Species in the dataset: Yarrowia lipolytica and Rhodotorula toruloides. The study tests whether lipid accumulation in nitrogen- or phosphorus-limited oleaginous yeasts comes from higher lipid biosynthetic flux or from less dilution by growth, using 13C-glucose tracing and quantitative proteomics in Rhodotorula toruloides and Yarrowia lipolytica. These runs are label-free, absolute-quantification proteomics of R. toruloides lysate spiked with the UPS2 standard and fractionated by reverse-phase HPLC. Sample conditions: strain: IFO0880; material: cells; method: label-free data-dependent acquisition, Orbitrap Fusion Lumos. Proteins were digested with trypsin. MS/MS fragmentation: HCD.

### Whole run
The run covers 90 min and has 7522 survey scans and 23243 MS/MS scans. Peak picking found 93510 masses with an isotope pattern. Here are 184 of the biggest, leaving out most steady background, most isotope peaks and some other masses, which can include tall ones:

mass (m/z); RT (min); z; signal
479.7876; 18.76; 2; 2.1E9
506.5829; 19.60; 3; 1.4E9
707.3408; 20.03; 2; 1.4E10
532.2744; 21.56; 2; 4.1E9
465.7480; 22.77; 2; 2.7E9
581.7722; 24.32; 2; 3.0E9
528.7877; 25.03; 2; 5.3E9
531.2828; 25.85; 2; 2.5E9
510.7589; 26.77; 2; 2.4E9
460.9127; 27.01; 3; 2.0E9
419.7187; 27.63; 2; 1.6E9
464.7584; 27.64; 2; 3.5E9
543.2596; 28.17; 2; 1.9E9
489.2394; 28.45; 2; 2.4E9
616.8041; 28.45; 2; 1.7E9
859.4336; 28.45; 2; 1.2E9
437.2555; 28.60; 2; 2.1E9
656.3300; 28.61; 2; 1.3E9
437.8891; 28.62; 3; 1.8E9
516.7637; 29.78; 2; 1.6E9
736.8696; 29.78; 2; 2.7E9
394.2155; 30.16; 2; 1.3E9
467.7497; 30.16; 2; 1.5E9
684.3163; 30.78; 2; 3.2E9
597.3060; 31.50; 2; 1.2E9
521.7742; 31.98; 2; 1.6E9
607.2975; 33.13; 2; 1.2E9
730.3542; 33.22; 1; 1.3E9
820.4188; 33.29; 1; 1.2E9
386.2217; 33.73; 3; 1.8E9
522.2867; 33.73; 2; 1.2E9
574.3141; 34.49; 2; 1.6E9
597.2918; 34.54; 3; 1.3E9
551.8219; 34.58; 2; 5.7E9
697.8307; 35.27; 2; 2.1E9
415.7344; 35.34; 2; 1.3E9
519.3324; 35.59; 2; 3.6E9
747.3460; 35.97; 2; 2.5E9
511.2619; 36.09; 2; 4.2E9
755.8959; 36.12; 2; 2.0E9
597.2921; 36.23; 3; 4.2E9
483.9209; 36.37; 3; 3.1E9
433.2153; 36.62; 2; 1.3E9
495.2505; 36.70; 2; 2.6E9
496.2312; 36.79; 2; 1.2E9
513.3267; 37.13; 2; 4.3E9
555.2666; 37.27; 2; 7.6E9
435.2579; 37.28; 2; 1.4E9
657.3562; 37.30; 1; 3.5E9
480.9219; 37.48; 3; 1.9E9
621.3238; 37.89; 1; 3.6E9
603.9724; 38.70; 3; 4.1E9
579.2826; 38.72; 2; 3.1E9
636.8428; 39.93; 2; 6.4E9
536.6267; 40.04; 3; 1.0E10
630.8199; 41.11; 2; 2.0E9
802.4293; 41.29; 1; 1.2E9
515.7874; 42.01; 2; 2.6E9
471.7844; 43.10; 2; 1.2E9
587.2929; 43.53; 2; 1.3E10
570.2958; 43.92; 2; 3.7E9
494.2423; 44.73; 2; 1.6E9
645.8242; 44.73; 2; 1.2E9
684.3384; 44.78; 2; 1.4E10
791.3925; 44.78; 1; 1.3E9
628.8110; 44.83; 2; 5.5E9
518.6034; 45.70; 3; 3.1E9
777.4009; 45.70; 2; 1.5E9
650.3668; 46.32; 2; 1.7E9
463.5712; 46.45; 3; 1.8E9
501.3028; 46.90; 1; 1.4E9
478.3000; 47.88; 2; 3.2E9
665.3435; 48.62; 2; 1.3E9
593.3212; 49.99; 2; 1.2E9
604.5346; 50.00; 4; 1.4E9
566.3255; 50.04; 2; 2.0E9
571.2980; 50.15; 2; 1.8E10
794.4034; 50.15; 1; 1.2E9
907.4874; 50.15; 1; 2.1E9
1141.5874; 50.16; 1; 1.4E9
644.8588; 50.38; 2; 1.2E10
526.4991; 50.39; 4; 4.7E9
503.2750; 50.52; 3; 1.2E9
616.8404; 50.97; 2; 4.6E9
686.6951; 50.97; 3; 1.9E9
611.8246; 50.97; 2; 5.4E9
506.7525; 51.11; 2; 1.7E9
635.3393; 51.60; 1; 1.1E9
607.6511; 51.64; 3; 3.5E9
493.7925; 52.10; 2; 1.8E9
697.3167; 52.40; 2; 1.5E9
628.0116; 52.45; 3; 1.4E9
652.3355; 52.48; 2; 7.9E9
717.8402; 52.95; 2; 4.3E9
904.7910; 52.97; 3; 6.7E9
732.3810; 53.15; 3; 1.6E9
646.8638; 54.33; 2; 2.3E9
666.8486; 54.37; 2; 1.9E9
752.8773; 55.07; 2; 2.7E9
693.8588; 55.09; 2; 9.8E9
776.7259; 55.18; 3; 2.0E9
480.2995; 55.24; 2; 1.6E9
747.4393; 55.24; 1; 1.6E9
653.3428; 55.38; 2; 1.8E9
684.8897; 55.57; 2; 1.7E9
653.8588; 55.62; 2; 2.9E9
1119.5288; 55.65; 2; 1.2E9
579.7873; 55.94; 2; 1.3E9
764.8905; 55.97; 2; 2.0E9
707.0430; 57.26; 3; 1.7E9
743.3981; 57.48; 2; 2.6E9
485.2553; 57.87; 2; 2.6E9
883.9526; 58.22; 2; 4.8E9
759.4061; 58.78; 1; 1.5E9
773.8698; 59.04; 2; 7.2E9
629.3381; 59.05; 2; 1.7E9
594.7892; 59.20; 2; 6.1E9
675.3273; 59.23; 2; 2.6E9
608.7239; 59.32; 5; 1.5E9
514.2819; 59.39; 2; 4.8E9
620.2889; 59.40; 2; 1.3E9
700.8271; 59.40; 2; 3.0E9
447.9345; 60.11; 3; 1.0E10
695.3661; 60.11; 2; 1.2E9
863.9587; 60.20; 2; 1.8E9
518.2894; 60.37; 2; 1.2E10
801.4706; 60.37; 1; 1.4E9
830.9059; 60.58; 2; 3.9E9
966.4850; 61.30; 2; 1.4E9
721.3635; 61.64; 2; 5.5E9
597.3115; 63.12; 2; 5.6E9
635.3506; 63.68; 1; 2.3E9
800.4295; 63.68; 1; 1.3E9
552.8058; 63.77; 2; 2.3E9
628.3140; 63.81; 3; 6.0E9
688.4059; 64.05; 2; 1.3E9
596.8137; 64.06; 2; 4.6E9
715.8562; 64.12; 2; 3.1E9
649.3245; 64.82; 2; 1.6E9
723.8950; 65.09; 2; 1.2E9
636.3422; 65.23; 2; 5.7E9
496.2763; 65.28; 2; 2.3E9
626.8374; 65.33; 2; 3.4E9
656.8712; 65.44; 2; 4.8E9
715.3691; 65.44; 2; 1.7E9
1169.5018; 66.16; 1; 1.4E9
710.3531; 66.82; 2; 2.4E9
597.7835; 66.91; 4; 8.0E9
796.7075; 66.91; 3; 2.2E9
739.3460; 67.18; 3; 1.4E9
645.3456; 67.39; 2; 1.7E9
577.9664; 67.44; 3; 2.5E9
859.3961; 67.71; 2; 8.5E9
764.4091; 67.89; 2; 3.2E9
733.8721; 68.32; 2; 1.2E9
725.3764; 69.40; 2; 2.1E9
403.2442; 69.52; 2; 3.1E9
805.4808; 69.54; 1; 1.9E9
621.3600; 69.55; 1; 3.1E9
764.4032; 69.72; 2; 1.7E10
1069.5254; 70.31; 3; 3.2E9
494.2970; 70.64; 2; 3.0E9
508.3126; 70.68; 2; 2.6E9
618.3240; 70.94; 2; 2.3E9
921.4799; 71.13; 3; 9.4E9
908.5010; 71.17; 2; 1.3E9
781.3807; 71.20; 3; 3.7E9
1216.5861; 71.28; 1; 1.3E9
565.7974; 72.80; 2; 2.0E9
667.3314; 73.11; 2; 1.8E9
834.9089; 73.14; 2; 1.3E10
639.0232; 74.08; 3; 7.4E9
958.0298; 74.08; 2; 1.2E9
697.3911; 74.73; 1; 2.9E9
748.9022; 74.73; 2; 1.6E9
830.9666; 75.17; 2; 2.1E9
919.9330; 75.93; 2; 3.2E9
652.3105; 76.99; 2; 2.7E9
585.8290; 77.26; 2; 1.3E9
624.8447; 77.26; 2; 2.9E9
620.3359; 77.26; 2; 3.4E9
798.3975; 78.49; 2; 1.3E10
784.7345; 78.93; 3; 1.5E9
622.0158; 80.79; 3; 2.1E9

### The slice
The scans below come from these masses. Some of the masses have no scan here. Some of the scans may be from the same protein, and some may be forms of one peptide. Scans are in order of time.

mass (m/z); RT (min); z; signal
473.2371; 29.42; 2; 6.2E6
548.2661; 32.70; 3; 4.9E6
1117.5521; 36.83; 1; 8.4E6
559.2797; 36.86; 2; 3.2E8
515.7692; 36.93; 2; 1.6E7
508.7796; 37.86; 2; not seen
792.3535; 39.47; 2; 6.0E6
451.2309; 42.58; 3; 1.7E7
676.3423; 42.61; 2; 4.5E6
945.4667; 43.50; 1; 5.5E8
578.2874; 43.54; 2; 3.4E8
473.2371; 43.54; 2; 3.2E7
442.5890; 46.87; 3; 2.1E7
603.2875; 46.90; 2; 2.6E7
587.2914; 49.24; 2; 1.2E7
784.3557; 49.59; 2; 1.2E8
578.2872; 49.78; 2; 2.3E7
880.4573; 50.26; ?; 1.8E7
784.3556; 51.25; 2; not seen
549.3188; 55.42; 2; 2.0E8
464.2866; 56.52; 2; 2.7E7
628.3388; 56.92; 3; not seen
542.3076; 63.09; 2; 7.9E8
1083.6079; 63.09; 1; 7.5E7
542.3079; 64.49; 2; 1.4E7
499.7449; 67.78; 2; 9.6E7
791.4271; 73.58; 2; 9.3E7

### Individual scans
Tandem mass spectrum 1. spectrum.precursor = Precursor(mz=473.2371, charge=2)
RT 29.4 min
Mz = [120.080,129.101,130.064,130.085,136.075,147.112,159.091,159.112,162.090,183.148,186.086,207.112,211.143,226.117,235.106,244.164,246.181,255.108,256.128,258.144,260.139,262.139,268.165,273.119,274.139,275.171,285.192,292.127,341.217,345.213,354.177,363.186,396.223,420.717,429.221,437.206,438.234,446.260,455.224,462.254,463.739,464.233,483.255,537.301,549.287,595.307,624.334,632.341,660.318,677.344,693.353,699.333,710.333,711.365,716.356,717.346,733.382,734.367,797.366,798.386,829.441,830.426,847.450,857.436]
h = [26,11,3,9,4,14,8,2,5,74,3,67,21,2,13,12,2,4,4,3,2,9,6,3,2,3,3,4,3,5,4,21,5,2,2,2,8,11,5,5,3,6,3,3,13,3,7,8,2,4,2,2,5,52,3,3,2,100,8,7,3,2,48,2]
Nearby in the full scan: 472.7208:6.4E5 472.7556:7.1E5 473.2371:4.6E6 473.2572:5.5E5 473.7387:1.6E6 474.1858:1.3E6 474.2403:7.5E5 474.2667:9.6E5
Putative IDs:
  SFSSVYQK (very strong)
Source protein: 40S ribosomal protein S7 (AAT19DRAFT_12481, A0A061AM90)
Peak labels: 147.112 (y1); 275.171 (y2); 438.234 (y3); 537.301 (y4); 624.334 (y5); 711.365 (y6); 235.106 (b2); 129.101 (y1-H2O); 130.085 (y1-NH3); 258.144 (y2-NH3); 693.353 (y6-H2O); 420.717 (y7-H2O++); 207.112 (a2); 464.233 (prec-H2O++); 256.128 (SSV-H2O internal); 274.139 (SSV internal); 120.080 (imm(F)); 136.075 (imm(Y))

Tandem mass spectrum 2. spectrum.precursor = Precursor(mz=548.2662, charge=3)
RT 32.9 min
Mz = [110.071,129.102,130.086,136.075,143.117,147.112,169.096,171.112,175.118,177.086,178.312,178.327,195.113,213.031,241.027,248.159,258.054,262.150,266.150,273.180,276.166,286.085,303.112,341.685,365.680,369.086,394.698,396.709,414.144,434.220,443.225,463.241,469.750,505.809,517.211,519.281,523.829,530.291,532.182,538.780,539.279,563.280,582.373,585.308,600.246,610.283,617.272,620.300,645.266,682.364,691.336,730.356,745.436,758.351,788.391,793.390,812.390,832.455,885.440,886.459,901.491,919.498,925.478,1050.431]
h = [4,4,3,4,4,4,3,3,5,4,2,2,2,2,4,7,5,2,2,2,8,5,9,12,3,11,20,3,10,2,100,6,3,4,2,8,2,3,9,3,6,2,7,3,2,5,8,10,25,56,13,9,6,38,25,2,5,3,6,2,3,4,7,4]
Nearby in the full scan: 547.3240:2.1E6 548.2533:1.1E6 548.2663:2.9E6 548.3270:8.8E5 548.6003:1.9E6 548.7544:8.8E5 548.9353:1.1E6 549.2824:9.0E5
Putative IDs:
  KDC[Trioxidation]HLIPPAGSAETR (moderate)
Source protein: isopentenyl-diphosphate Delta-isomerase (AAT19DRAFT_16203, A0A2T0A644), if the peptide is right
Peak labels: 175.118 (y1); 276.166 (y2); 563.280 (y5); 620.300 (y6); 691.336 (y7); 788.391 (y8); 394.698 (y8++); 885.440 (y9); 443.225 (y9++); 532.182 (b4); 645.266 (b5); 758.351 (b6); 434.220 (y9-H2O++); 617.272 (a5); 730.356 (a6); 169.096 (PA internal); 195.113 (PP internal); 266.150 (PPA internal); 110.071 (imm(H))

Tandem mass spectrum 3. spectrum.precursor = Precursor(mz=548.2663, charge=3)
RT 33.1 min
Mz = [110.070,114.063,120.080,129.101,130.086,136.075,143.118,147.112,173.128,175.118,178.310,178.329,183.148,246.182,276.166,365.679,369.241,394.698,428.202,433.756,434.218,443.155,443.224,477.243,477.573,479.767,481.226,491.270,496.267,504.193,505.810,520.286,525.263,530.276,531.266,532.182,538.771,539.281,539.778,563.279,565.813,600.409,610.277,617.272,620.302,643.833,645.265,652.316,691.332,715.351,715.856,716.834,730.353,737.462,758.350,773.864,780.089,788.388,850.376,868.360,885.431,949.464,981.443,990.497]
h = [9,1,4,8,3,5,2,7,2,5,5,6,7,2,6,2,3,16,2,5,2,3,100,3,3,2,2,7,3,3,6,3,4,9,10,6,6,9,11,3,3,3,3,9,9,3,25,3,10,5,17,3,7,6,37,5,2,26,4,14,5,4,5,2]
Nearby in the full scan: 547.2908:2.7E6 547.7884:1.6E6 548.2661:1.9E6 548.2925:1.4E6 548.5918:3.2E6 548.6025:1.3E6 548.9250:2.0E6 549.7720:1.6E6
Putative IDs:
  KDC[Trioxidation]HLIPPAGSAETR (strong)
Source protein: isopentenyl-diphosphate Delta-isomerase (AAT19DRAFT_16203, A0A2T0A644)
Peak labels: 175.118 (y1); 276.166 (y2); 563.279 (y5); 620.302 (y6); 691.332 (y7); 788.388 (y8); 394.698 (y8++); 443.224 (y9++); 532.182 (b4); 645.265 (b5); 758.350 (b6); 428.202 (b7++); 434.218 (y9-H2O++); 617.272 (a5); 730.353 (a6); 110.070 (imm(H))

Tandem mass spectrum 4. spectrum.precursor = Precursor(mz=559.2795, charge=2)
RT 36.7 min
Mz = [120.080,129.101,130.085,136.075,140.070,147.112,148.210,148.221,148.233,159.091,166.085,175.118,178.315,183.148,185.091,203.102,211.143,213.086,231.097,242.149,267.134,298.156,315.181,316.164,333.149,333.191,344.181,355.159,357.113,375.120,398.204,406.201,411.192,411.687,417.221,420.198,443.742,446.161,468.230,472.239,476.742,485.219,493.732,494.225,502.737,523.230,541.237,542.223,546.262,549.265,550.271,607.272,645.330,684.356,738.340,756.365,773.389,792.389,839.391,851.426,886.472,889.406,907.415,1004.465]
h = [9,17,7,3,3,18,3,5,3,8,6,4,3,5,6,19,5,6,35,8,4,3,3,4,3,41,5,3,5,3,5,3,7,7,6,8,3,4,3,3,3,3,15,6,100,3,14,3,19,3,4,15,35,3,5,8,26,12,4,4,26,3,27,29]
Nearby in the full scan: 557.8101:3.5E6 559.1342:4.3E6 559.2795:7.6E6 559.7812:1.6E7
Putative IDs:
  IPDGKPENTF (very strong)
Source protein: Inorganic pyrophosphatase (AAT19DRAFT_15879, A0A2T0A5B7)
Peak labels: 166.085 (y1); 267.134 (y2); 607.272 (y5); 792.389 (y7); 907.415 (y8); 1004.465 (y9); 502.737 (y9++); 211.143 (b2); 851.426 (b8); 476.742 (b9++); 889.406 (y8-H2O); 493.732 (y9-H2O++); 494.225 (y9-NH3++); 468.230 (b9-NH3++); 183.148 (a2); 550.271 (prec-H2O++); 398.204 (PDGK internal); 120.080 (imm(F))

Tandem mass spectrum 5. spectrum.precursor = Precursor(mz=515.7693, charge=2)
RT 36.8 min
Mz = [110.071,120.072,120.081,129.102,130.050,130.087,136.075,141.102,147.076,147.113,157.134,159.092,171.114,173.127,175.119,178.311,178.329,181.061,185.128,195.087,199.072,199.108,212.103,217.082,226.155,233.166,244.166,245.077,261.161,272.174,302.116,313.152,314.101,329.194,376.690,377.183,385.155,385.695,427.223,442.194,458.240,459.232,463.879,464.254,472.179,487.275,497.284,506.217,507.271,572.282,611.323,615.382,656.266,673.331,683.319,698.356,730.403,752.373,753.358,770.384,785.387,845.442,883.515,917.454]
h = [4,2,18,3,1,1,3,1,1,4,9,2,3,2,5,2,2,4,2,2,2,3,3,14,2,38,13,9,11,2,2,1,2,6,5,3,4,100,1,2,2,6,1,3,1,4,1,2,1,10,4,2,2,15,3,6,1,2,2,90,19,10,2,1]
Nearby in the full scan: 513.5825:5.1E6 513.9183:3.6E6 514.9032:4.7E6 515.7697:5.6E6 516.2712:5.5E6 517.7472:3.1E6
Putative IDs:
  LFPTNEGPR (very strong)
Source protein: MFS general substrate transporter (AAT19DRAFT_13238, A0A2T0ADX8)
Peak labels: 175.119 (y1); 272.174 (y2); 329.194 (y3); 458.240 (y4); 572.282 (y5); 673.331 (y6); 770.384 (y7); 385.695 (y7++); 917.454 (y8); 459.232 (y8++); 261.161 (b2); 752.373 (y7-H2O); 753.358 (y7-NH3); 376.690 (y7-H2O++); 377.183 (y7-NH3++); 233.166 (a2); 171.114 (PT-CO internal); 199.108 (PT internal); 313.152 (PTN internal); 442.194 (PTNE internal); 120.081 (imm(F))

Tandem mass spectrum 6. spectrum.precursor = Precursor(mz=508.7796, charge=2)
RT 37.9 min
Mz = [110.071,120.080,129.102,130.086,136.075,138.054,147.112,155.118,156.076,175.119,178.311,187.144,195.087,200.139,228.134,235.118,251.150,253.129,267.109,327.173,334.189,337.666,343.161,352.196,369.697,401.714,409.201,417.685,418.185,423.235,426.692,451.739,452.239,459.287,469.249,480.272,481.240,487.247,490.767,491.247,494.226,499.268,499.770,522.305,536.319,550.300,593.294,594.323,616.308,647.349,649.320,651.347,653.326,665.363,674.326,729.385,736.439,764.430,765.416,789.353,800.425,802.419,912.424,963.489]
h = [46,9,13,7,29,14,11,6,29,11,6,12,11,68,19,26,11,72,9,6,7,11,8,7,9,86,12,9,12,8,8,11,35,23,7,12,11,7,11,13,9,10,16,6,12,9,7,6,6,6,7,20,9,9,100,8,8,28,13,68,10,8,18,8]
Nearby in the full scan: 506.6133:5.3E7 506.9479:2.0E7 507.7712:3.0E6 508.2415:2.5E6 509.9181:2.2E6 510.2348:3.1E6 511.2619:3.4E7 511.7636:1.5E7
Putative IDs:
  LTHELGIPH (very strong)
Source protein: isopentenyl-diphosphate Delta-isomerase (AAT19DRAFT_16203, A0A2T0A644)
Peak labels: 156.076 (y1); 253.129 (y2); 423.235 (y4); 536.319 (y5); 665.363 (y6); 802.419 (y7); 401.714 (y7++); 452.239 (y8++); 352.196 (b3); 481.240 (b4); 594.323 (b5); 651.347 (b6); 764.430 (b7); 235.118 (y2-H2O); 647.349 (y6-H2O); 334.189 (b3-H2O); 187.144 (a2); 736.439 (a7); 499.770 (prec-H2O++); 110.071 (imm(H))

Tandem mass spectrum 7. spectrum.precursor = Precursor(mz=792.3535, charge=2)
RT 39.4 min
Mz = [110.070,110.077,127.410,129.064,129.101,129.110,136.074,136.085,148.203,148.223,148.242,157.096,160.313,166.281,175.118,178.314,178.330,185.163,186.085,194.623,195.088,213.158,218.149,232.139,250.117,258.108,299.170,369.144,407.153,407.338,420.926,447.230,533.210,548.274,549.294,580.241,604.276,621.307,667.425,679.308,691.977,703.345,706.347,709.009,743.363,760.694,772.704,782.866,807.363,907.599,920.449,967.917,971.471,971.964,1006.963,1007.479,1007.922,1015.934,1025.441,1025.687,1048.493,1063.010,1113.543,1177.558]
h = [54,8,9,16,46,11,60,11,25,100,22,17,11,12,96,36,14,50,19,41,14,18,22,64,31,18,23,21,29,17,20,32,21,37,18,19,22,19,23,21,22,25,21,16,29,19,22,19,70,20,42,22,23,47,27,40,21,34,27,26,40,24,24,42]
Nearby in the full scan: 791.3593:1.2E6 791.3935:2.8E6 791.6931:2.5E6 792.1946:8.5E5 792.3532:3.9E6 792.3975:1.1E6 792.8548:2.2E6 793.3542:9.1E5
Putative IDs:
  YDQEQINLM[Oxidation]EER (very strong)
Source protein: isopentenyl-diphosphate Delta-isomerase (AAT19DRAFT_16203, A0A2T0A644)
Peak labels: 175.118 (y1); 580.241 (y4); 807.363 (y6); 920.449 (y7); 1048.493 (y8); 1177.558 (y9); 407.153 (b3); 743.363 (y6-CH4SO); 1113.543 (y9-CH4SO); 136.074 (imm(Y))

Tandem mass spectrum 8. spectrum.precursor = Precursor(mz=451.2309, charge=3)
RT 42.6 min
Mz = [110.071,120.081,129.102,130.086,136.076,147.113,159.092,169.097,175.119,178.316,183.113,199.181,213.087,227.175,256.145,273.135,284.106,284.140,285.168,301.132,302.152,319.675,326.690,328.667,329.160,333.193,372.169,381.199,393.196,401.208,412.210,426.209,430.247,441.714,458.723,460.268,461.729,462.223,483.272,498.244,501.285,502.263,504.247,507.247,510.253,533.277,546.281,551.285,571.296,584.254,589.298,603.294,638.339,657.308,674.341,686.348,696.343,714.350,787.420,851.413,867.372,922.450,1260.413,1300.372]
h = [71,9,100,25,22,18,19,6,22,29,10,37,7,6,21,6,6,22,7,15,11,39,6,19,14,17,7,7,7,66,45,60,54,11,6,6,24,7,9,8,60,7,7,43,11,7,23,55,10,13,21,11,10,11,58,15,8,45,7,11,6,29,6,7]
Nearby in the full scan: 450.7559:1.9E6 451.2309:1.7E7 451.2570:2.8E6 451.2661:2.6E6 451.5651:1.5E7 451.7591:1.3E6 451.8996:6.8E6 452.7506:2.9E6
Putative IDs:
  [Gln->pyro-Glu]-QVKPDYHAPWK (very strong)
Source protein: Pre-mRNA-splicing factor PRP46 (FGENESH: predicted gene_1.361, A0A0K3C7P3)
Peak labels: 147.113 (y1); 333.193 (y2); 430.247 (y3); 501.285 (y4); 638.339 (y5); 319.675 (y5++); 401.208 (y6++); 458.723 (y7++); 507.247 (y8++); 571.296 (y9++); 381.199 (y9+++); 551.285 (b5); 714.350 (b6); 851.413 (b7); 426.209 (b7++); 922.450 (b8); 461.729 (b8++); 510.253 (b9++); 603.294 (b10++); 129.102 (y1-H2O); 130.086 (y1-NH3); 483.272 (y4-H2O); 498.244 (y8-H2O++); 533.277 (b5-H2O); 696.343 (b6-H2O); 183.113 (a2); 169.097 (AP internal); 213.087 (PD internal); 256.145 (PW-CO internal); 273.135 (YH-CO internal); 284.140 (PW internal); 301.132 (YH internal); 372.169 (YHA internal); 504.247 (KPDY internal); 584.254 (PDYHA internal); 110.071 (imm(H)); 136.076 (imm(Y)); 159.092 (imm(W))

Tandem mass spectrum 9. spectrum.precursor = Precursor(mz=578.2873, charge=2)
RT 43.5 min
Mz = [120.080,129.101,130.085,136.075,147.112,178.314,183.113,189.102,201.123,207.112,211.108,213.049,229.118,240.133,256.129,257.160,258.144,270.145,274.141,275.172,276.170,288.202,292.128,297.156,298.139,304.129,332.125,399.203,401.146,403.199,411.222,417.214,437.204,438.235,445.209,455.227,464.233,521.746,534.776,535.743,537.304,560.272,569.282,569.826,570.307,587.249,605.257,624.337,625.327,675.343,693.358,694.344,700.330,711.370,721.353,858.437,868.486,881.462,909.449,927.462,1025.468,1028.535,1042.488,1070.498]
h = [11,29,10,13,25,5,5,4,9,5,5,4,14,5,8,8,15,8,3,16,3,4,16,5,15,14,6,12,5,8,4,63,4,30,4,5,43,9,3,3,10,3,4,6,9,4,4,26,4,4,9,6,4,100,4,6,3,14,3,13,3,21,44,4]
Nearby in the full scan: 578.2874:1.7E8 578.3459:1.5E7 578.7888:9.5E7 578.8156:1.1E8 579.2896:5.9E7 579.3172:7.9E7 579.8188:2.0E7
Relative to scan 1, the neutral mass is about 210.10 Da heavier. Recurring here: scan 1's y1, y2, y3, y4, y5 and y6. Moved by the same mass: that scan's b2 to 445.209 (b4 here).
Putative IDs:
  LDS[Dehydrated]FSSVYQK (strong)
Source protein: 40S ribosomal protein S7 (AAT19DRAFT_12481, A0A061AM90)
Peak labels: 147.112 (y1); 275.172 (y2); 438.235 (y3); 537.304 (y4); 624.337 (y5); 711.370 (y6); 858.437 (y7); 927.462 (y8); 464.233 (y8++); 1042.488 (y9); 521.746 (y9++); 229.118 (b2); 298.139 (b3); 445.209 (b4); 129.101 (y1-H2O); 130.085 (y1-NH3); 257.160 (y2-H2O); 258.144 (y2-NH3); 693.358 (y6-H2O); 694.344 (y6-NH3); 909.449 (y8-H2O); 455.227 (y8-H2O++); 1025.468 (y9-NH3); 211.108 (b2-H2O); 700.330 (b7-H2O); 201.123 (a2); 270.145 (a3); 417.214 (a4); 569.282 (prec-H2O++); 256.129 (SSV-H2O internal); 274.141 (SSV internal); 292.128 (YQ internal); 304.129 (S[Dehydrated]FS internal); 332.125 (DS[Dehydrated]F internal); 437.204 (SSVY internal); 120.080 (imm(F)); 136.075 (imm(Y))

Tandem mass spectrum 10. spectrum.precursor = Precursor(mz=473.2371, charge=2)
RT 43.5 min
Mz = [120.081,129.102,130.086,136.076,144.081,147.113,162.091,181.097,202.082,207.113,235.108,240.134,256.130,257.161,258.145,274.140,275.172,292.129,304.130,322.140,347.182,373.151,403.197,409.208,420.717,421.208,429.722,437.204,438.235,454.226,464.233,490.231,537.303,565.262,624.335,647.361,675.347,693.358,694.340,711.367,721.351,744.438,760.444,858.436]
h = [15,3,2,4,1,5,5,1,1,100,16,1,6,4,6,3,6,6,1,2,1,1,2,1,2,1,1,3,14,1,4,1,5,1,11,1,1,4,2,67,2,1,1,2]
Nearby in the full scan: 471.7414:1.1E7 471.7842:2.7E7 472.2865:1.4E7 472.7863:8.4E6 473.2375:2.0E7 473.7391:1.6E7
Same precursor as scan 1, but 14 min later. Shared peaks include scan 1's b2, y1, y2, y3, y4, y5 and y6.
Putative IDs:
  SFSSVYQK (very strong)
Source protein: 40S ribosomal protein S7 (AAT19DRAFT_12481, A0A061AM90)
Peak labels: 147.113 (y1); 275.172 (y2); 438.235 (y3); 537.303 (y4); 624.335 (y5); 711.367 (y6); 858.436 (y7); 429.722 (y7++); 235.108 (b2); 322.140 (b3); 129.102 (y1-H2O); 130.086 (y1-NH3); 257.161 (y2-H2O); 258.145 (y2-NH3); 421.208 (y3-NH3); 693.358 (y6-H2O); 694.340 (y6-NH3); 347.182 (y6-H2O++); 420.717 (y7-H2O++); 304.130 (b3-H2O); 490.231 (b5-H2O); 207.113 (a2); 464.233 (prec-H2O++); 256.130 (SSV-H2O internal); 274.140 (SSV internal); 292.129 (YQ internal); 437.204 (SSVY internal); 120.081 (imm(F)); 136.076 (imm(Y))

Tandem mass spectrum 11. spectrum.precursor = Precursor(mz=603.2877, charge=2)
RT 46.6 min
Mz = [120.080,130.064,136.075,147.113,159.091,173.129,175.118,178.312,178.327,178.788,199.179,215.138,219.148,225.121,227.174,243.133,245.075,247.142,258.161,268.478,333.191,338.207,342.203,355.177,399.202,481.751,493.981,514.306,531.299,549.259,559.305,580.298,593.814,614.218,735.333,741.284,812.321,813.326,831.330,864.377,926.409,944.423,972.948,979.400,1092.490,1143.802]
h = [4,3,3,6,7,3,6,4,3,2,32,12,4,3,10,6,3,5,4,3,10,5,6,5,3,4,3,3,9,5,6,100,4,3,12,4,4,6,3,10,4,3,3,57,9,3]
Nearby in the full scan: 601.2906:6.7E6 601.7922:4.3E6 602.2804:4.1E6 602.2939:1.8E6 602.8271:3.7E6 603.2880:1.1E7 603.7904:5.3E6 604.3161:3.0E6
Putative IDs:
  LLDEGETDWK (very strong)
Source protein: Inorganic pyrophosphatase (AAT19DRAFT_15879, A0A2T0A5B7)
Peak labels: 147.113 (y1); 333.191 (y2); 549.259 (y4); 735.333 (y6); 864.377 (y7); 979.400 (y8); 1092.490 (y9); 227.174 (b2); 342.203 (b3); 199.179 (a2); 245.075 (DE internal); 159.091 (imm(W))

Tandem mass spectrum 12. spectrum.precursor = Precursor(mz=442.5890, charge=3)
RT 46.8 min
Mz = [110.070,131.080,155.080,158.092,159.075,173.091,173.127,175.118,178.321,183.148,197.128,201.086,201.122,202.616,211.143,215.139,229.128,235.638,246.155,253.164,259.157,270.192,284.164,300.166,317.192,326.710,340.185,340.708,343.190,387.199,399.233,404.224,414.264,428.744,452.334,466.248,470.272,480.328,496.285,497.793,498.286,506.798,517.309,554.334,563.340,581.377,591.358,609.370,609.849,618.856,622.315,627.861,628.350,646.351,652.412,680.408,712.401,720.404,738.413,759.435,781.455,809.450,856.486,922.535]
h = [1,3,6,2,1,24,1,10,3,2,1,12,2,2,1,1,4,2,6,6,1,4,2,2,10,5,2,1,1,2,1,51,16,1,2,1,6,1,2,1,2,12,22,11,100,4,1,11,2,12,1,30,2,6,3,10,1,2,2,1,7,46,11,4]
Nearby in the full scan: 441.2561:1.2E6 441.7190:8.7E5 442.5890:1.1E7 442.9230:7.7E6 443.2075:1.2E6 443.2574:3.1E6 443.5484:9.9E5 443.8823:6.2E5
Putative IDs:
  AELRPLQ[Deamidated]ISAAR (very strong)
Source protein: 40S ribosomal protein S7 (AAT19DRAFT_12481, A0A061AM90)
Peak labels: 175.118 (y1); 246.155 (y2); 317.192 (y3); 404.224 (y4); 202.616 (y4++); 517.309 (y5); 259.157 (y5++); 646.351 (y6); 759.435 (y7); 856.486 (y8); 428.744 (y8++); 506.798 (y9++); 563.340 (y10++); 627.861 (y11++); 201.086 (b2); 470.272 (b4); 235.638 (b4++); 284.164 (b5++); 680.408 (b6); 340.708 (b6++); 809.450 (b7); 922.535 (b8); 158.092 (y1-NH3); 229.128 (y2-NH3); 300.166 (y3-NH3); 387.199 (y4-NH3); 497.793 (y9-H2O++); 498.286 (y9-NH3++); 554.334 (y10-H2O++); 618.856 (y11-H2O++); 496.285 (b9-H2O++); 173.091 (a2); 652.412 (a6); 781.455 (a7); 131.080 (SA-CO internal); 159.075 (SA internal); 173.127 (IS-CO internal); 183.148 (PL-CO internal); 201.122 (IS internal); 211.143 (PL internal); 270.192 (LR internal); 340.185 (PLQ[Deamidated] internal); 399.233 (ELR internal); 480.328 (LRPL internal)

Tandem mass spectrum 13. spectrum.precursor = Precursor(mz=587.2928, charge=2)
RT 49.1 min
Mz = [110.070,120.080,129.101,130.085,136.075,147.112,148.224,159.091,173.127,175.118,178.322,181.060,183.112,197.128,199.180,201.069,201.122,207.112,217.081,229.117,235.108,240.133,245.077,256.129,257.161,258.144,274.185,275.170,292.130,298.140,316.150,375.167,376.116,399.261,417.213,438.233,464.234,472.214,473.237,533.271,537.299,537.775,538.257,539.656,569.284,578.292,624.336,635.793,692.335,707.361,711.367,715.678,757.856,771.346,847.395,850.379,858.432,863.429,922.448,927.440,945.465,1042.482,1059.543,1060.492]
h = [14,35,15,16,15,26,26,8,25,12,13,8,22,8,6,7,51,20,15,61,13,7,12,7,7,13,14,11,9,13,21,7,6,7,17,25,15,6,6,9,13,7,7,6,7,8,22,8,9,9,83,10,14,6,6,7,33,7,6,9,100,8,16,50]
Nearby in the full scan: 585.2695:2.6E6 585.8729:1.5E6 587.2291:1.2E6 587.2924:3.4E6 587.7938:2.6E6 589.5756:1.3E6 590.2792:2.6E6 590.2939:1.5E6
Relative to scan 9, the neutral mass is about 18.01 Da heavier. Recurring here: scan 9's b2, y1, y2, y3, y4, y5, y6 and y7. Moved by the same mass, divided by the ion's charge: that scan's b3 to 316.150, y8 to 945.465, y8++ to 473.237, y9 to 1060.492.
Putative IDs:
  LDSFSSVYQK (very strong)
Source protein: 40S ribosomal protein S7 (AAT19DRAFT_12481, A0A061AM90)
Peak labels: 147.112 (y1); 275.170 (y2); 438.233 (y3); 537.299 (y4); 624.336 (y5); 711.367 (y6); 858.432 (y7); 945.465 (y8); 473.237 (y8++); 1060.492 (y9); 229.117 (b2); 316.150 (b3); 129.101 (y1-H2O); 130.085 (y1-NH3); 257.161 (y2-H2O); 258.144 (y2-NH3); 464.234 (y8-H2O++); 1042.482 (y9-H2O); 298.140 (b3-H2O); 201.122 (a2); 578.292 (prec-H2O++); 207.112 (SF-CO internal); 235.108 (SF internal); 292.130 (YQ internal); 120.080 (imm(F)); 136.075 (imm(Y))

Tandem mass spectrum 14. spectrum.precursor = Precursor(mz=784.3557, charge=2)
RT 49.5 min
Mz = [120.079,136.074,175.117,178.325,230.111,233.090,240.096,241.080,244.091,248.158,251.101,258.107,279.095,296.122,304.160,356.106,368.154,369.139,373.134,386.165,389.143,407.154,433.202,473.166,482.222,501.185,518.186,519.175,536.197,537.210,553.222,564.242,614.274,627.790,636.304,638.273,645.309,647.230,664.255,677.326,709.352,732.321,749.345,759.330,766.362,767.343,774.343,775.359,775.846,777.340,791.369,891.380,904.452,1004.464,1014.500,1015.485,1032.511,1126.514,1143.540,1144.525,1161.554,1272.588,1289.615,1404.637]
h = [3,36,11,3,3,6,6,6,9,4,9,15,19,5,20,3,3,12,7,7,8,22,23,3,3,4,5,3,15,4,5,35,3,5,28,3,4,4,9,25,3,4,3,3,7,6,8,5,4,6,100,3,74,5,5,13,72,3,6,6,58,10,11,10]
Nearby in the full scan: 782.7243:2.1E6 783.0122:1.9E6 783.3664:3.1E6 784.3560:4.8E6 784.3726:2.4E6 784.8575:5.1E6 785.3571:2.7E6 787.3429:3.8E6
Compared with scan 7, this peptide measures about 16.00 Da lighter. Shared peaks include scan 7's b3 and y1. Shifted by that mass: that scan's y4 to 564.242, y6 to 791.369, y7 to 904.452, y8 to 1032.511, y9 to 1161.554.
Putative IDs:
  YDQEQINLMEER (very strong)
Source protein: isopentenyl-diphosphate Delta-isomerase (AAT19DRAFT_16203, A0A2T0A644)
Peak labels: 175.117 (y1); 304.160 (y2); 433.202 (y3); 564.242 (y4); 677.326 (y5); 791.369 (y6); 904.452 (y7); 1032.511 (y8); 1161.554 (y9); 1289.615 (y10); 645.309 (y10++); 1404.637 (y11); 279.095 (b2); 407.154 (b3); 536.197 (b4); 664.255 (b5); 777.340 (b6); 891.380 (b7); 1004.464 (b8); 774.343 (y6-NH3); 1014.500 (y8-H2O); 1015.485 (y8-NH3); 1143.540 (y9-H2O); 1144.525 (y9-NH3); 1272.588 (y10-NH3); 636.304 (y10-H2O++); 389.143 (b3-H2O); 518.186 (b4-H2O); 519.175 (b4-NH3); 647.230 (b5-NH3); 759.330 (b6-H2O); 251.101 (a2); 749.345 (a6); 775.846 (prec-NH3++); 230.111 (QE-CO internal); 240.096 (QE-H2O internal); 244.091 (DQ internal); 258.107 (QE internal); 368.154 (QEQ-H2O internal); 373.134 (DQE internal); 386.165 (QEQ internal); 136.074 (imm(Y))

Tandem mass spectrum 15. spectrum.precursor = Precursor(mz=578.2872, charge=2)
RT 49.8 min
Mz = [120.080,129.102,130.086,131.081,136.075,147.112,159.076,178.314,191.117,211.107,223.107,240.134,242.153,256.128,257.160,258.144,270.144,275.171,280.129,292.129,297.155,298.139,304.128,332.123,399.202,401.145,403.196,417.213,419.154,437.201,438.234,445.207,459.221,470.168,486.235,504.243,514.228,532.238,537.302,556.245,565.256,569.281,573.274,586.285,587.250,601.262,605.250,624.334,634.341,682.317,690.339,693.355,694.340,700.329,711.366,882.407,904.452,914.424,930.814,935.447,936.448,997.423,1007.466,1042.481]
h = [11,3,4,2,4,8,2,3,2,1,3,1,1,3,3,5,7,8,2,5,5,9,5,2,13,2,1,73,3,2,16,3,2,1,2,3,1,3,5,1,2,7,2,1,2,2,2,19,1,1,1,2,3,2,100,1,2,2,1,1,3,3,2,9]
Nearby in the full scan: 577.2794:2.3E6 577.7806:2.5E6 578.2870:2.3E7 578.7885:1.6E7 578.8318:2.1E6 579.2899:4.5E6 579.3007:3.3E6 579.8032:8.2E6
Same precursor as scan 9, but 6 min later. A modification may sit on another residue here, which would move the fragments between the two sites. Recurring here: that scan's b4, y1, y2, y3, y4, y5, y6 and y9.
Putative IDs:
  LD[Dehydrated]SFSSVYQK (moderate)
  LDS[Dehydrated]FSSVYQK (very weak)
The peaks do not settle the modification site.
Source protein: 40S ribosomal protein S7 (AAT19DRAFT_12481, A0A061AM90)
Peak labels under the best match: 147.112 (y1); 275.171 (y2); 438.234 (y3); 537.302 (y4); 624.334 (y5); 711.366 (y6); 1042.481 (y9); 211.107 (b2); 298.139 (b3); 445.207 (b4); 532.238 (b5); 129.102 (y1-H2O); 130.086 (y1-NH3); 257.160 (y2-H2O); 258.144 (y2-NH3); 693.355 (y6-H2O); 694.340 (y6-NH3); 280.129 (b3-H2O); 514.228 (b5-H2O); 601.262 (b6-H2O); 700.329 (b7-H2O); 270.144 (a3); 417.213 (a4); 504.243 (a5); 569.281 (prec-H2O++); 292.129 (YQ internal); 332.123 (D[Dehydrated]SF internal); 419.154 (D[Dehydrated]SFS internal); 437.201 (SSVY internal); 120.080 (imm(F)); 136.075 (imm(Y))

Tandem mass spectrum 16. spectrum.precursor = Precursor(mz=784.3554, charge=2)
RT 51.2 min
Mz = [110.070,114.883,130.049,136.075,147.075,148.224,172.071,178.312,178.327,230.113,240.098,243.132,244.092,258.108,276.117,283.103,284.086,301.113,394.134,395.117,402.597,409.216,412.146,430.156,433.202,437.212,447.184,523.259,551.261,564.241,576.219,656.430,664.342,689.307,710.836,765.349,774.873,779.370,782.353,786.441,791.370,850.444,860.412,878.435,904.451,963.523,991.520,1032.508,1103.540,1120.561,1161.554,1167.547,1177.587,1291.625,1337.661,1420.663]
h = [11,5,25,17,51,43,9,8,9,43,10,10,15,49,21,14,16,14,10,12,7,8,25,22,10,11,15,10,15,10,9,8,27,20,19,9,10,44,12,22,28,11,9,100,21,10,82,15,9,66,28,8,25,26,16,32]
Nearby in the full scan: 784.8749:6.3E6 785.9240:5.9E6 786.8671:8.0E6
The same precursor as scan 14, but 2 min later. The peaks in common include that scan's y3, y4, y6, y7, y8 and y9.
Putative IDs:
  YDQEQINLMEER (strong)
Source protein: isopentenyl-diphosphate Delta-isomerase (AAT19DRAFT_16203, A0A2T0A644)
Peak labels: 433.202 (y3); 564.241 (y4); 791.370 (y6); 904.451 (y7); 1032.508 (y8); 1161.554 (y9); 136.075 (imm(Y))

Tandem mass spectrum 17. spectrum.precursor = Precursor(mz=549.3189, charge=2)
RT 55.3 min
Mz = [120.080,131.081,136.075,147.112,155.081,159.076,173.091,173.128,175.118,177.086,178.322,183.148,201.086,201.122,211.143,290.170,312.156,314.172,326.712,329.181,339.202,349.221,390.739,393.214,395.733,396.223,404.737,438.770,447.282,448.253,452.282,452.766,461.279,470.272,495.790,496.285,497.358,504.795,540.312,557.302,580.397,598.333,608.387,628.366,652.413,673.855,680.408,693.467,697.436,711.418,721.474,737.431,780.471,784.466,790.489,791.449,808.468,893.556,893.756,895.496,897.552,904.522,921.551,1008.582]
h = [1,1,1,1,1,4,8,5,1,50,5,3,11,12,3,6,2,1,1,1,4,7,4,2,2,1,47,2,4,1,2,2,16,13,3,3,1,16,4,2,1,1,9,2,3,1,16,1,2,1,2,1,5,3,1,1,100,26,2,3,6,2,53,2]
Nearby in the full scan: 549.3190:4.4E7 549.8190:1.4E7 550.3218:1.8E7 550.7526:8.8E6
Compared with scan 12, this peptide measures about 228.12 Da lighter. The peaks in common include scan 12's b2, b4 and b6. Moved by the same mass: that scan's y8 to 628.366 (y6 here).
Putative IDs:
  AELRPLQISA (very strong)
Source protein: 40S ribosomal protein S7 (AAT19DRAFT_12481, A0A061AM90)
Peak labels: 177.086 (y2); 290.170 (y3); 628.366 (y6); 784.466 (y7); 897.552 (y8); 201.086 (b2); 314.172 (b3); 470.272 (b4); 680.408 (b6); 808.468 (b7); 404.737 (b7++); 921.551 (b8); 461.279 (b8++); 1008.582 (b9); 504.795 (b9++); 159.076 (y2-H2O); 395.733 (b7-H2O++); 396.223 (b7-NH3++); 904.522 (b8-NH3); 452.766 (b8-NH3++); 495.790 (b9-H2O++); 496.285 (b9-NH3++); 173.091 (a2); 652.413 (a6); 780.471 (a7); 893.556 (a8); 540.312 (prec-H2O++); 173.128 (IS-CO internal); 183.148 (PL-CO internal); 201.122 (IS internal); 211.143 (PL internal); 329.181 (QIS internal); 339.202 (PLQ internal)

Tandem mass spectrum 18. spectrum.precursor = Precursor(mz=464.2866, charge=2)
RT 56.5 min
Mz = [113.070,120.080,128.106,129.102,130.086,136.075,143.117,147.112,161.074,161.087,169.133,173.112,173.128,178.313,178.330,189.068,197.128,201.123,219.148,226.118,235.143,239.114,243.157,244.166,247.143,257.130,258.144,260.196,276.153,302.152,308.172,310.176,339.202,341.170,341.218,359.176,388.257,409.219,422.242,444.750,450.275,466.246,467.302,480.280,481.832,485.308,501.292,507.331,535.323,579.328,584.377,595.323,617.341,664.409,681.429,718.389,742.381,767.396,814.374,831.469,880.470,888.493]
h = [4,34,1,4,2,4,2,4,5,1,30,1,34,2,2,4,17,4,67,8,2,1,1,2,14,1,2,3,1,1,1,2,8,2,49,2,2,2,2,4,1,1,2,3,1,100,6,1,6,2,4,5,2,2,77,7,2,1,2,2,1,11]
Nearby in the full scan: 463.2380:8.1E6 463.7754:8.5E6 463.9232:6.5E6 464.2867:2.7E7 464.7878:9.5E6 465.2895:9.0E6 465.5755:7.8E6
Putative IDs:
  FVPVPQLK (very strong)
Source protein: 40S ribosomal protein S7 (AAT19DRAFT_12481, A0A061AM90)
Peak labels: 147.112 (y1); 260.196 (y2); 388.257 (y3); 485.308 (y4); 243.157 (y4++); 584.377 (y5); 681.429 (y6); 341.218 (y6++); 247.143 (b2); 129.102 (y1-H2O); 130.086 (y1-NH3); 219.148 (a2); 169.133 (VP-CO internal); 197.128 (VP internal); 226.118 (PQ internal); 339.202 (PQL internal); 422.242 (PVPQ internal); 535.323 (PVPQL internal); 120.080 (imm(F))

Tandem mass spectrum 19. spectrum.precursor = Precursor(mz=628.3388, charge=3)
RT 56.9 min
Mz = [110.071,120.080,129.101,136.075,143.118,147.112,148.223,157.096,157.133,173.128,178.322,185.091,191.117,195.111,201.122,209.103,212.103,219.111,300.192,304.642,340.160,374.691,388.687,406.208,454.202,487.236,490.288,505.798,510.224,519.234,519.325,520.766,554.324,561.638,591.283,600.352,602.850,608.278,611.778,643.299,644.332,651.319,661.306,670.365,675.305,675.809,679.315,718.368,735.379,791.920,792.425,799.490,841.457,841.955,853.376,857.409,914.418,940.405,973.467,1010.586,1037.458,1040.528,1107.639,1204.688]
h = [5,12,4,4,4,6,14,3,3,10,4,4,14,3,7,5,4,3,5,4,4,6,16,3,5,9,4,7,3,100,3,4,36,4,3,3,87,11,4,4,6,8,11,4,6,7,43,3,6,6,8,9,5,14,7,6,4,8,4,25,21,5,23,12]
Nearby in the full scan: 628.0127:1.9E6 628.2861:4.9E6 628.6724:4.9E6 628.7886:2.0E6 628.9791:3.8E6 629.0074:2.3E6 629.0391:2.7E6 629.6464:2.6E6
Putative IDs:
  HAGSTPGAPPPNPLVTLEK (very strong)
Source protein: Proteophosphoglycan ppg4 (AAT19DRAFT_8872, A0A2T0AII8)
Peak labels: 147.112 (y1); 490.288 (y4); 799.490 (y7); 1010.586 (y9); 505.798 (y9++); 1107.639 (y10); 554.324 (y10++); 1204.688 (y11); 602.850 (y11++); 209.103 (b2); 454.202 (b5); 608.278 (b7); 304.642 (b7++); 679.315 (b8); 340.160 (b8++); 388.687 (b9++); 591.283 (b13++); 129.101 (y1-H2O); 661.306 (b8-H2O); 651.319 (a8); 173.128 (VT-CO internal); 195.111 (PP internal); 201.122 (VT internal); 212.103 (PN internal); 406.208 (PPPN internal); 110.071 (imm(H))

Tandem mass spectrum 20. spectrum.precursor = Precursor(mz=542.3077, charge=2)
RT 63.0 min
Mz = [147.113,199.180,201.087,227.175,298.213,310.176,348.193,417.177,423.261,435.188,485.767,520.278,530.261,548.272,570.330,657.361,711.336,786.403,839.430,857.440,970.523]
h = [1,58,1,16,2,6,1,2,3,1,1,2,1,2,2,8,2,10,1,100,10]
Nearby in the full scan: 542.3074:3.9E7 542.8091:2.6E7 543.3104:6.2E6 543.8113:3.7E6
Putative IDs:
  LIAESFLYK (very strong)
Source protein: isopentenyl-diphosphate Delta-isomerase (AAT19DRAFT_16203, A0A2T0A644)
Peak labels: 147.113 (y1); 310.176 (y2); 423.261 (y3); 570.330 (y4); 657.361 (y5); 786.403 (y6); 857.440 (y7); 970.523 (y8); 485.767 (y8++); 227.175 (b2); 298.213 (b3); 839.430 (y7-H2O); 199.180 (a2); 201.087 (AE internal); 348.193 (SFL internal); 435.188 (AESF internal)

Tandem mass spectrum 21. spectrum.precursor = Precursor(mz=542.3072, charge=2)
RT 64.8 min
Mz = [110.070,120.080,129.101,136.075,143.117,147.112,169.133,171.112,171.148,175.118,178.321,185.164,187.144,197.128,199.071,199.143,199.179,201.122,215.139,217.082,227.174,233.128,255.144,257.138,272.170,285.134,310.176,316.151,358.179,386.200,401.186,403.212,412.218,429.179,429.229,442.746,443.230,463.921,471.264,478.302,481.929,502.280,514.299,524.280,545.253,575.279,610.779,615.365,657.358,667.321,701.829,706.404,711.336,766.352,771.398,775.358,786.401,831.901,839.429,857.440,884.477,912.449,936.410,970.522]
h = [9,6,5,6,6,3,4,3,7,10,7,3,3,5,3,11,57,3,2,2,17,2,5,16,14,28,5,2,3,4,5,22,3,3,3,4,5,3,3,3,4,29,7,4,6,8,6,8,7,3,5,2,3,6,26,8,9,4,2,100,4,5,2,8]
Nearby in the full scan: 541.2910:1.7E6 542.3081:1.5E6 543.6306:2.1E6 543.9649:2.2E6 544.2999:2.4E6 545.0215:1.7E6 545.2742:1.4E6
The same precursor as scan 20, but 2 min later. Shared peaks include that scan's b2, y1, y2, y5, y6, y7 and y8.
Putative IDs:
  LIAESFLYK (very strong)
Source protein: isopentenyl-diphosphate Delta-isomerase (AAT19DRAFT_16203, A0A2T0A644)
Peak labels: 147.112 (y1); 310.176 (y2); 657.358 (y5); 786.401 (y6); 857.440 (y7); 429.229 (y7++); 970.522 (y8); 227.174 (b2); 129.101 (y1-H2O); 839.429 (y7-H2O); 199.179 (a2); 120.080 (imm(F)); 136.075 (imm(Y))

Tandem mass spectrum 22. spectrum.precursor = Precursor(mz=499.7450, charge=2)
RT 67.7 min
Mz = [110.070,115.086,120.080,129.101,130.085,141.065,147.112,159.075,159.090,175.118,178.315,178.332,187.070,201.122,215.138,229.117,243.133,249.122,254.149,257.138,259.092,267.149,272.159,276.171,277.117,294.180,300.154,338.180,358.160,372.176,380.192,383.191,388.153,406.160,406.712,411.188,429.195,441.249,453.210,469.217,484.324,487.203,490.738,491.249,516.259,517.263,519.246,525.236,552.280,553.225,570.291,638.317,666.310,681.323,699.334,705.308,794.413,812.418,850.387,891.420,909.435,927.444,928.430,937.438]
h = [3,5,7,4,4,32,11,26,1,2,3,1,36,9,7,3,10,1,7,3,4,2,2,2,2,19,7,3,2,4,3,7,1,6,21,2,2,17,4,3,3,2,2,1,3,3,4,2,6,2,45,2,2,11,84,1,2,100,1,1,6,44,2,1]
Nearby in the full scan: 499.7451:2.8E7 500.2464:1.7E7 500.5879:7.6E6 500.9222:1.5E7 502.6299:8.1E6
Putative IDs:
  ADLEEFFK (very strong)
Source protein: isopentenyl-diphosphate Delta-isomerase (AAT19DRAFT_16203, A0A2T0A644)
Peak labels: 147.112 (y1); 294.180 (y2); 441.249 (y3); 570.291 (y4); 699.334 (y5); 812.418 (y6); 406.712 (y6++); 927.444 (y7); 187.070 (b2); 300.154 (b3); 429.195 (b4); 705.308 (b6); 129.101 (y1-H2O); 130.085 (y1-NH3); 276.171 (y2-H2O); 552.280 (y4-H2O); 681.323 (y5-H2O); 794.413 (y6-H2O); 909.435 (y7-H2O); 411.188 (b4-H2O); 159.075 (a2); 272.159 (a3); 490.738 (prec-H2O++); 201.122 (DL-CO internal); 215.138 (LE-CO internal); 229.117 (DL internal); 243.133 (LE internal); 249.122 (EF-CO internal); 259.092 (EE internal); 277.117 (EF internal); 358.160 (DLE internal); 372.176 (LEE internal); 406.160 (EEF internal); 487.203 (DLEE internal); 519.246 (LEEF internal); 553.225 (EEFF internal); 120.080 (imm(F))

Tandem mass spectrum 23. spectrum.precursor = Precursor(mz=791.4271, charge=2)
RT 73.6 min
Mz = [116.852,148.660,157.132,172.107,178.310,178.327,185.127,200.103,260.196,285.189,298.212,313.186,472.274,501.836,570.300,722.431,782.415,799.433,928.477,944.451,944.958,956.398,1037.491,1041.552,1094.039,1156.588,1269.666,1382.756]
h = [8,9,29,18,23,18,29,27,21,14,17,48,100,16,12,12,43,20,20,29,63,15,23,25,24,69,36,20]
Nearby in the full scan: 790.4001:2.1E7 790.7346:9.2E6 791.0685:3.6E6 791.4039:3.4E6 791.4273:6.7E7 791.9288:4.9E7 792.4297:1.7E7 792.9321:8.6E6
Putative IDs:
  QALLDLENNVPDLK (very strong)
Source protein: 40S ribosomal protein S7 (AAT19DRAFT_12481, A0A061AM90)
Peak labels: 260.196 (y2); 472.274 (y4); 799.433 (y7); 928.477 (y8); 1041.552 (y9); 1156.588 (y10); 1269.666 (y11); 1382.756 (y12); 200.103 (b2); 313.186 (b3); 172.107 (a2); 285.189 (a3); 782.415 (prec-H2O++); 157.132 (AL-CO internal); 185.127 (AL internal); 298.212 (ALL internal)

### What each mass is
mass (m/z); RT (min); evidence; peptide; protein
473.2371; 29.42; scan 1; SFSSVYQK; 40S ribosomal protein S7 (A0A061AM90)
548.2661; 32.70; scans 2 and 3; KDC[Trioxidation]HLIPPAGSAETR; isopentenyl-diphosphate Delta-isomerase (A0A2T0A644)
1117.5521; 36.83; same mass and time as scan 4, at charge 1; IPDGKPENTF; Inorganic pyrophosphatase (A0A2T0A5B7)
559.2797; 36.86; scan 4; IPDGKPENTF; Inorganic pyrophosphatase (A0A2T0A5B7)
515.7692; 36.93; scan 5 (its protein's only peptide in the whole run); LFPTNEGPR; MFS general substrate transporter (A0A2T0ADX8) (rests on one peptide)
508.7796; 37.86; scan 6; LTHELGIPH; isopentenyl-diphosphate Delta-isomerase (A0A2T0A644)
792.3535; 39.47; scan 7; YDQEQINLM[Oxidation]EER; isopentenyl-diphosphate Delta-isomerase (A0A2T0A644)
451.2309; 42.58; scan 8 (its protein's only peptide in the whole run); [Gln->pyro-Glu]-QVKPDYHAPWK; Pre-mRNA-splicing factor PRP46 (A0A0K3C7P3) (rests on one peptide)
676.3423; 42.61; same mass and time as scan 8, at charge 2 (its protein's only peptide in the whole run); [Gln->pyro-Glu]-QVKPDYHAPWK; Pre-mRNA-splicing factor PRP46 (A0A0K3C7P3) (rests on one peptide)
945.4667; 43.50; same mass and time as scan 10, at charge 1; SFSSVYQK; 40S ribosomal protein S7 (A0A061AM90)
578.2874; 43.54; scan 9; LDS[Dehydrated]FSSVYQK; 40S ribosomal protein S7 (A0A061AM90)
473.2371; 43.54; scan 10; SFSSVYQK; 40S ribosomal protein S7 (A0A061AM90)
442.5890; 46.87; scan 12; AELRPLQ[Deamidated]ISAAR; 40S ribosomal protein S7 (A0A061AM90)
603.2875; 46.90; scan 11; LLDEGETDWK; Inorganic pyrophosphatase (A0A2T0A5B7)
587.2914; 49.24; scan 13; LDSFSSVYQK; 40S ribosomal protein S7 (A0A061AM90)
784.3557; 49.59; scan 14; YDQEQINLMEER; isopentenyl-diphosphate Delta-isomerase (A0A2T0A644)
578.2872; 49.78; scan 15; LD[Dehydrated]SFSSVYQK (site uncertain); 40S ribosomal protein S7 (A0A061AM90)
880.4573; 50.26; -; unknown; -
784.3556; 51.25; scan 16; YDQEQINLMEER; isopentenyl-diphosphate Delta-isomerase (A0A2T0A644)
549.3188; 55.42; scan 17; AELRPLQISA; 40S ribosomal protein S7 (A0A061AM90)
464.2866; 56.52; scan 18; FVPVPQLK; 40S ribosomal protein S7 (A0A061AM90)
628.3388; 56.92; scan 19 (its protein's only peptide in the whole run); HAGSTPGAPPPNPLVTLEK; Proteophosphoglycan ppg4 (A0A2T0AII8) (rests on one peptide)
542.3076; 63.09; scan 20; LIAESFLYK; isopentenyl-diphosphate Delta-isomerase (A0A2T0A644)
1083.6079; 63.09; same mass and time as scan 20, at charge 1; LIAESFLYK; isopentenyl-diphosphate Delta-isomerase (A0A2T0A644)
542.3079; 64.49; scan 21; LIAESFLYK; isopentenyl-diphosphate Delta-isomerase (A0A2T0A644)
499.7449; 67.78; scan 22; ADLEEFFK; isopentenyl-diphosphate Delta-isomerase (A0A2T0A644)
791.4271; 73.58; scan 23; QALLDLENNVPDLK; 40S ribosomal protein S7 (A0A061AM90)

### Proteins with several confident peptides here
- Scans 1, 9, 10, 12, 13, 15, 17, 18 and 23: 6 peptides of 40S ribosomal protein S7 (AAT19DRAFT_12481, A0A061AM90). These scans cover residues 27-52, 66-73 and 171-180 of its 192 residues.
- Scans 3, 6, 7, 14, 16, 20, 21 and 22: 5 peptides of isopentenyl-diphosphate Delta-isomerase (AAT19DRAFT_16203, A0A2T0A644). These scans cover residues 15-26, 43-57, 123-131, 187-194 and 206-214 of its 252 residues. Scan 2 may belong here too.
- Scans 4 and 11: 2 peptides of Inorganic pyrophosphatase (AAT19DRAFT_15879, A0A2T0A5B7). These scans cover residues 146-155 and 195-204 of its 286 residues.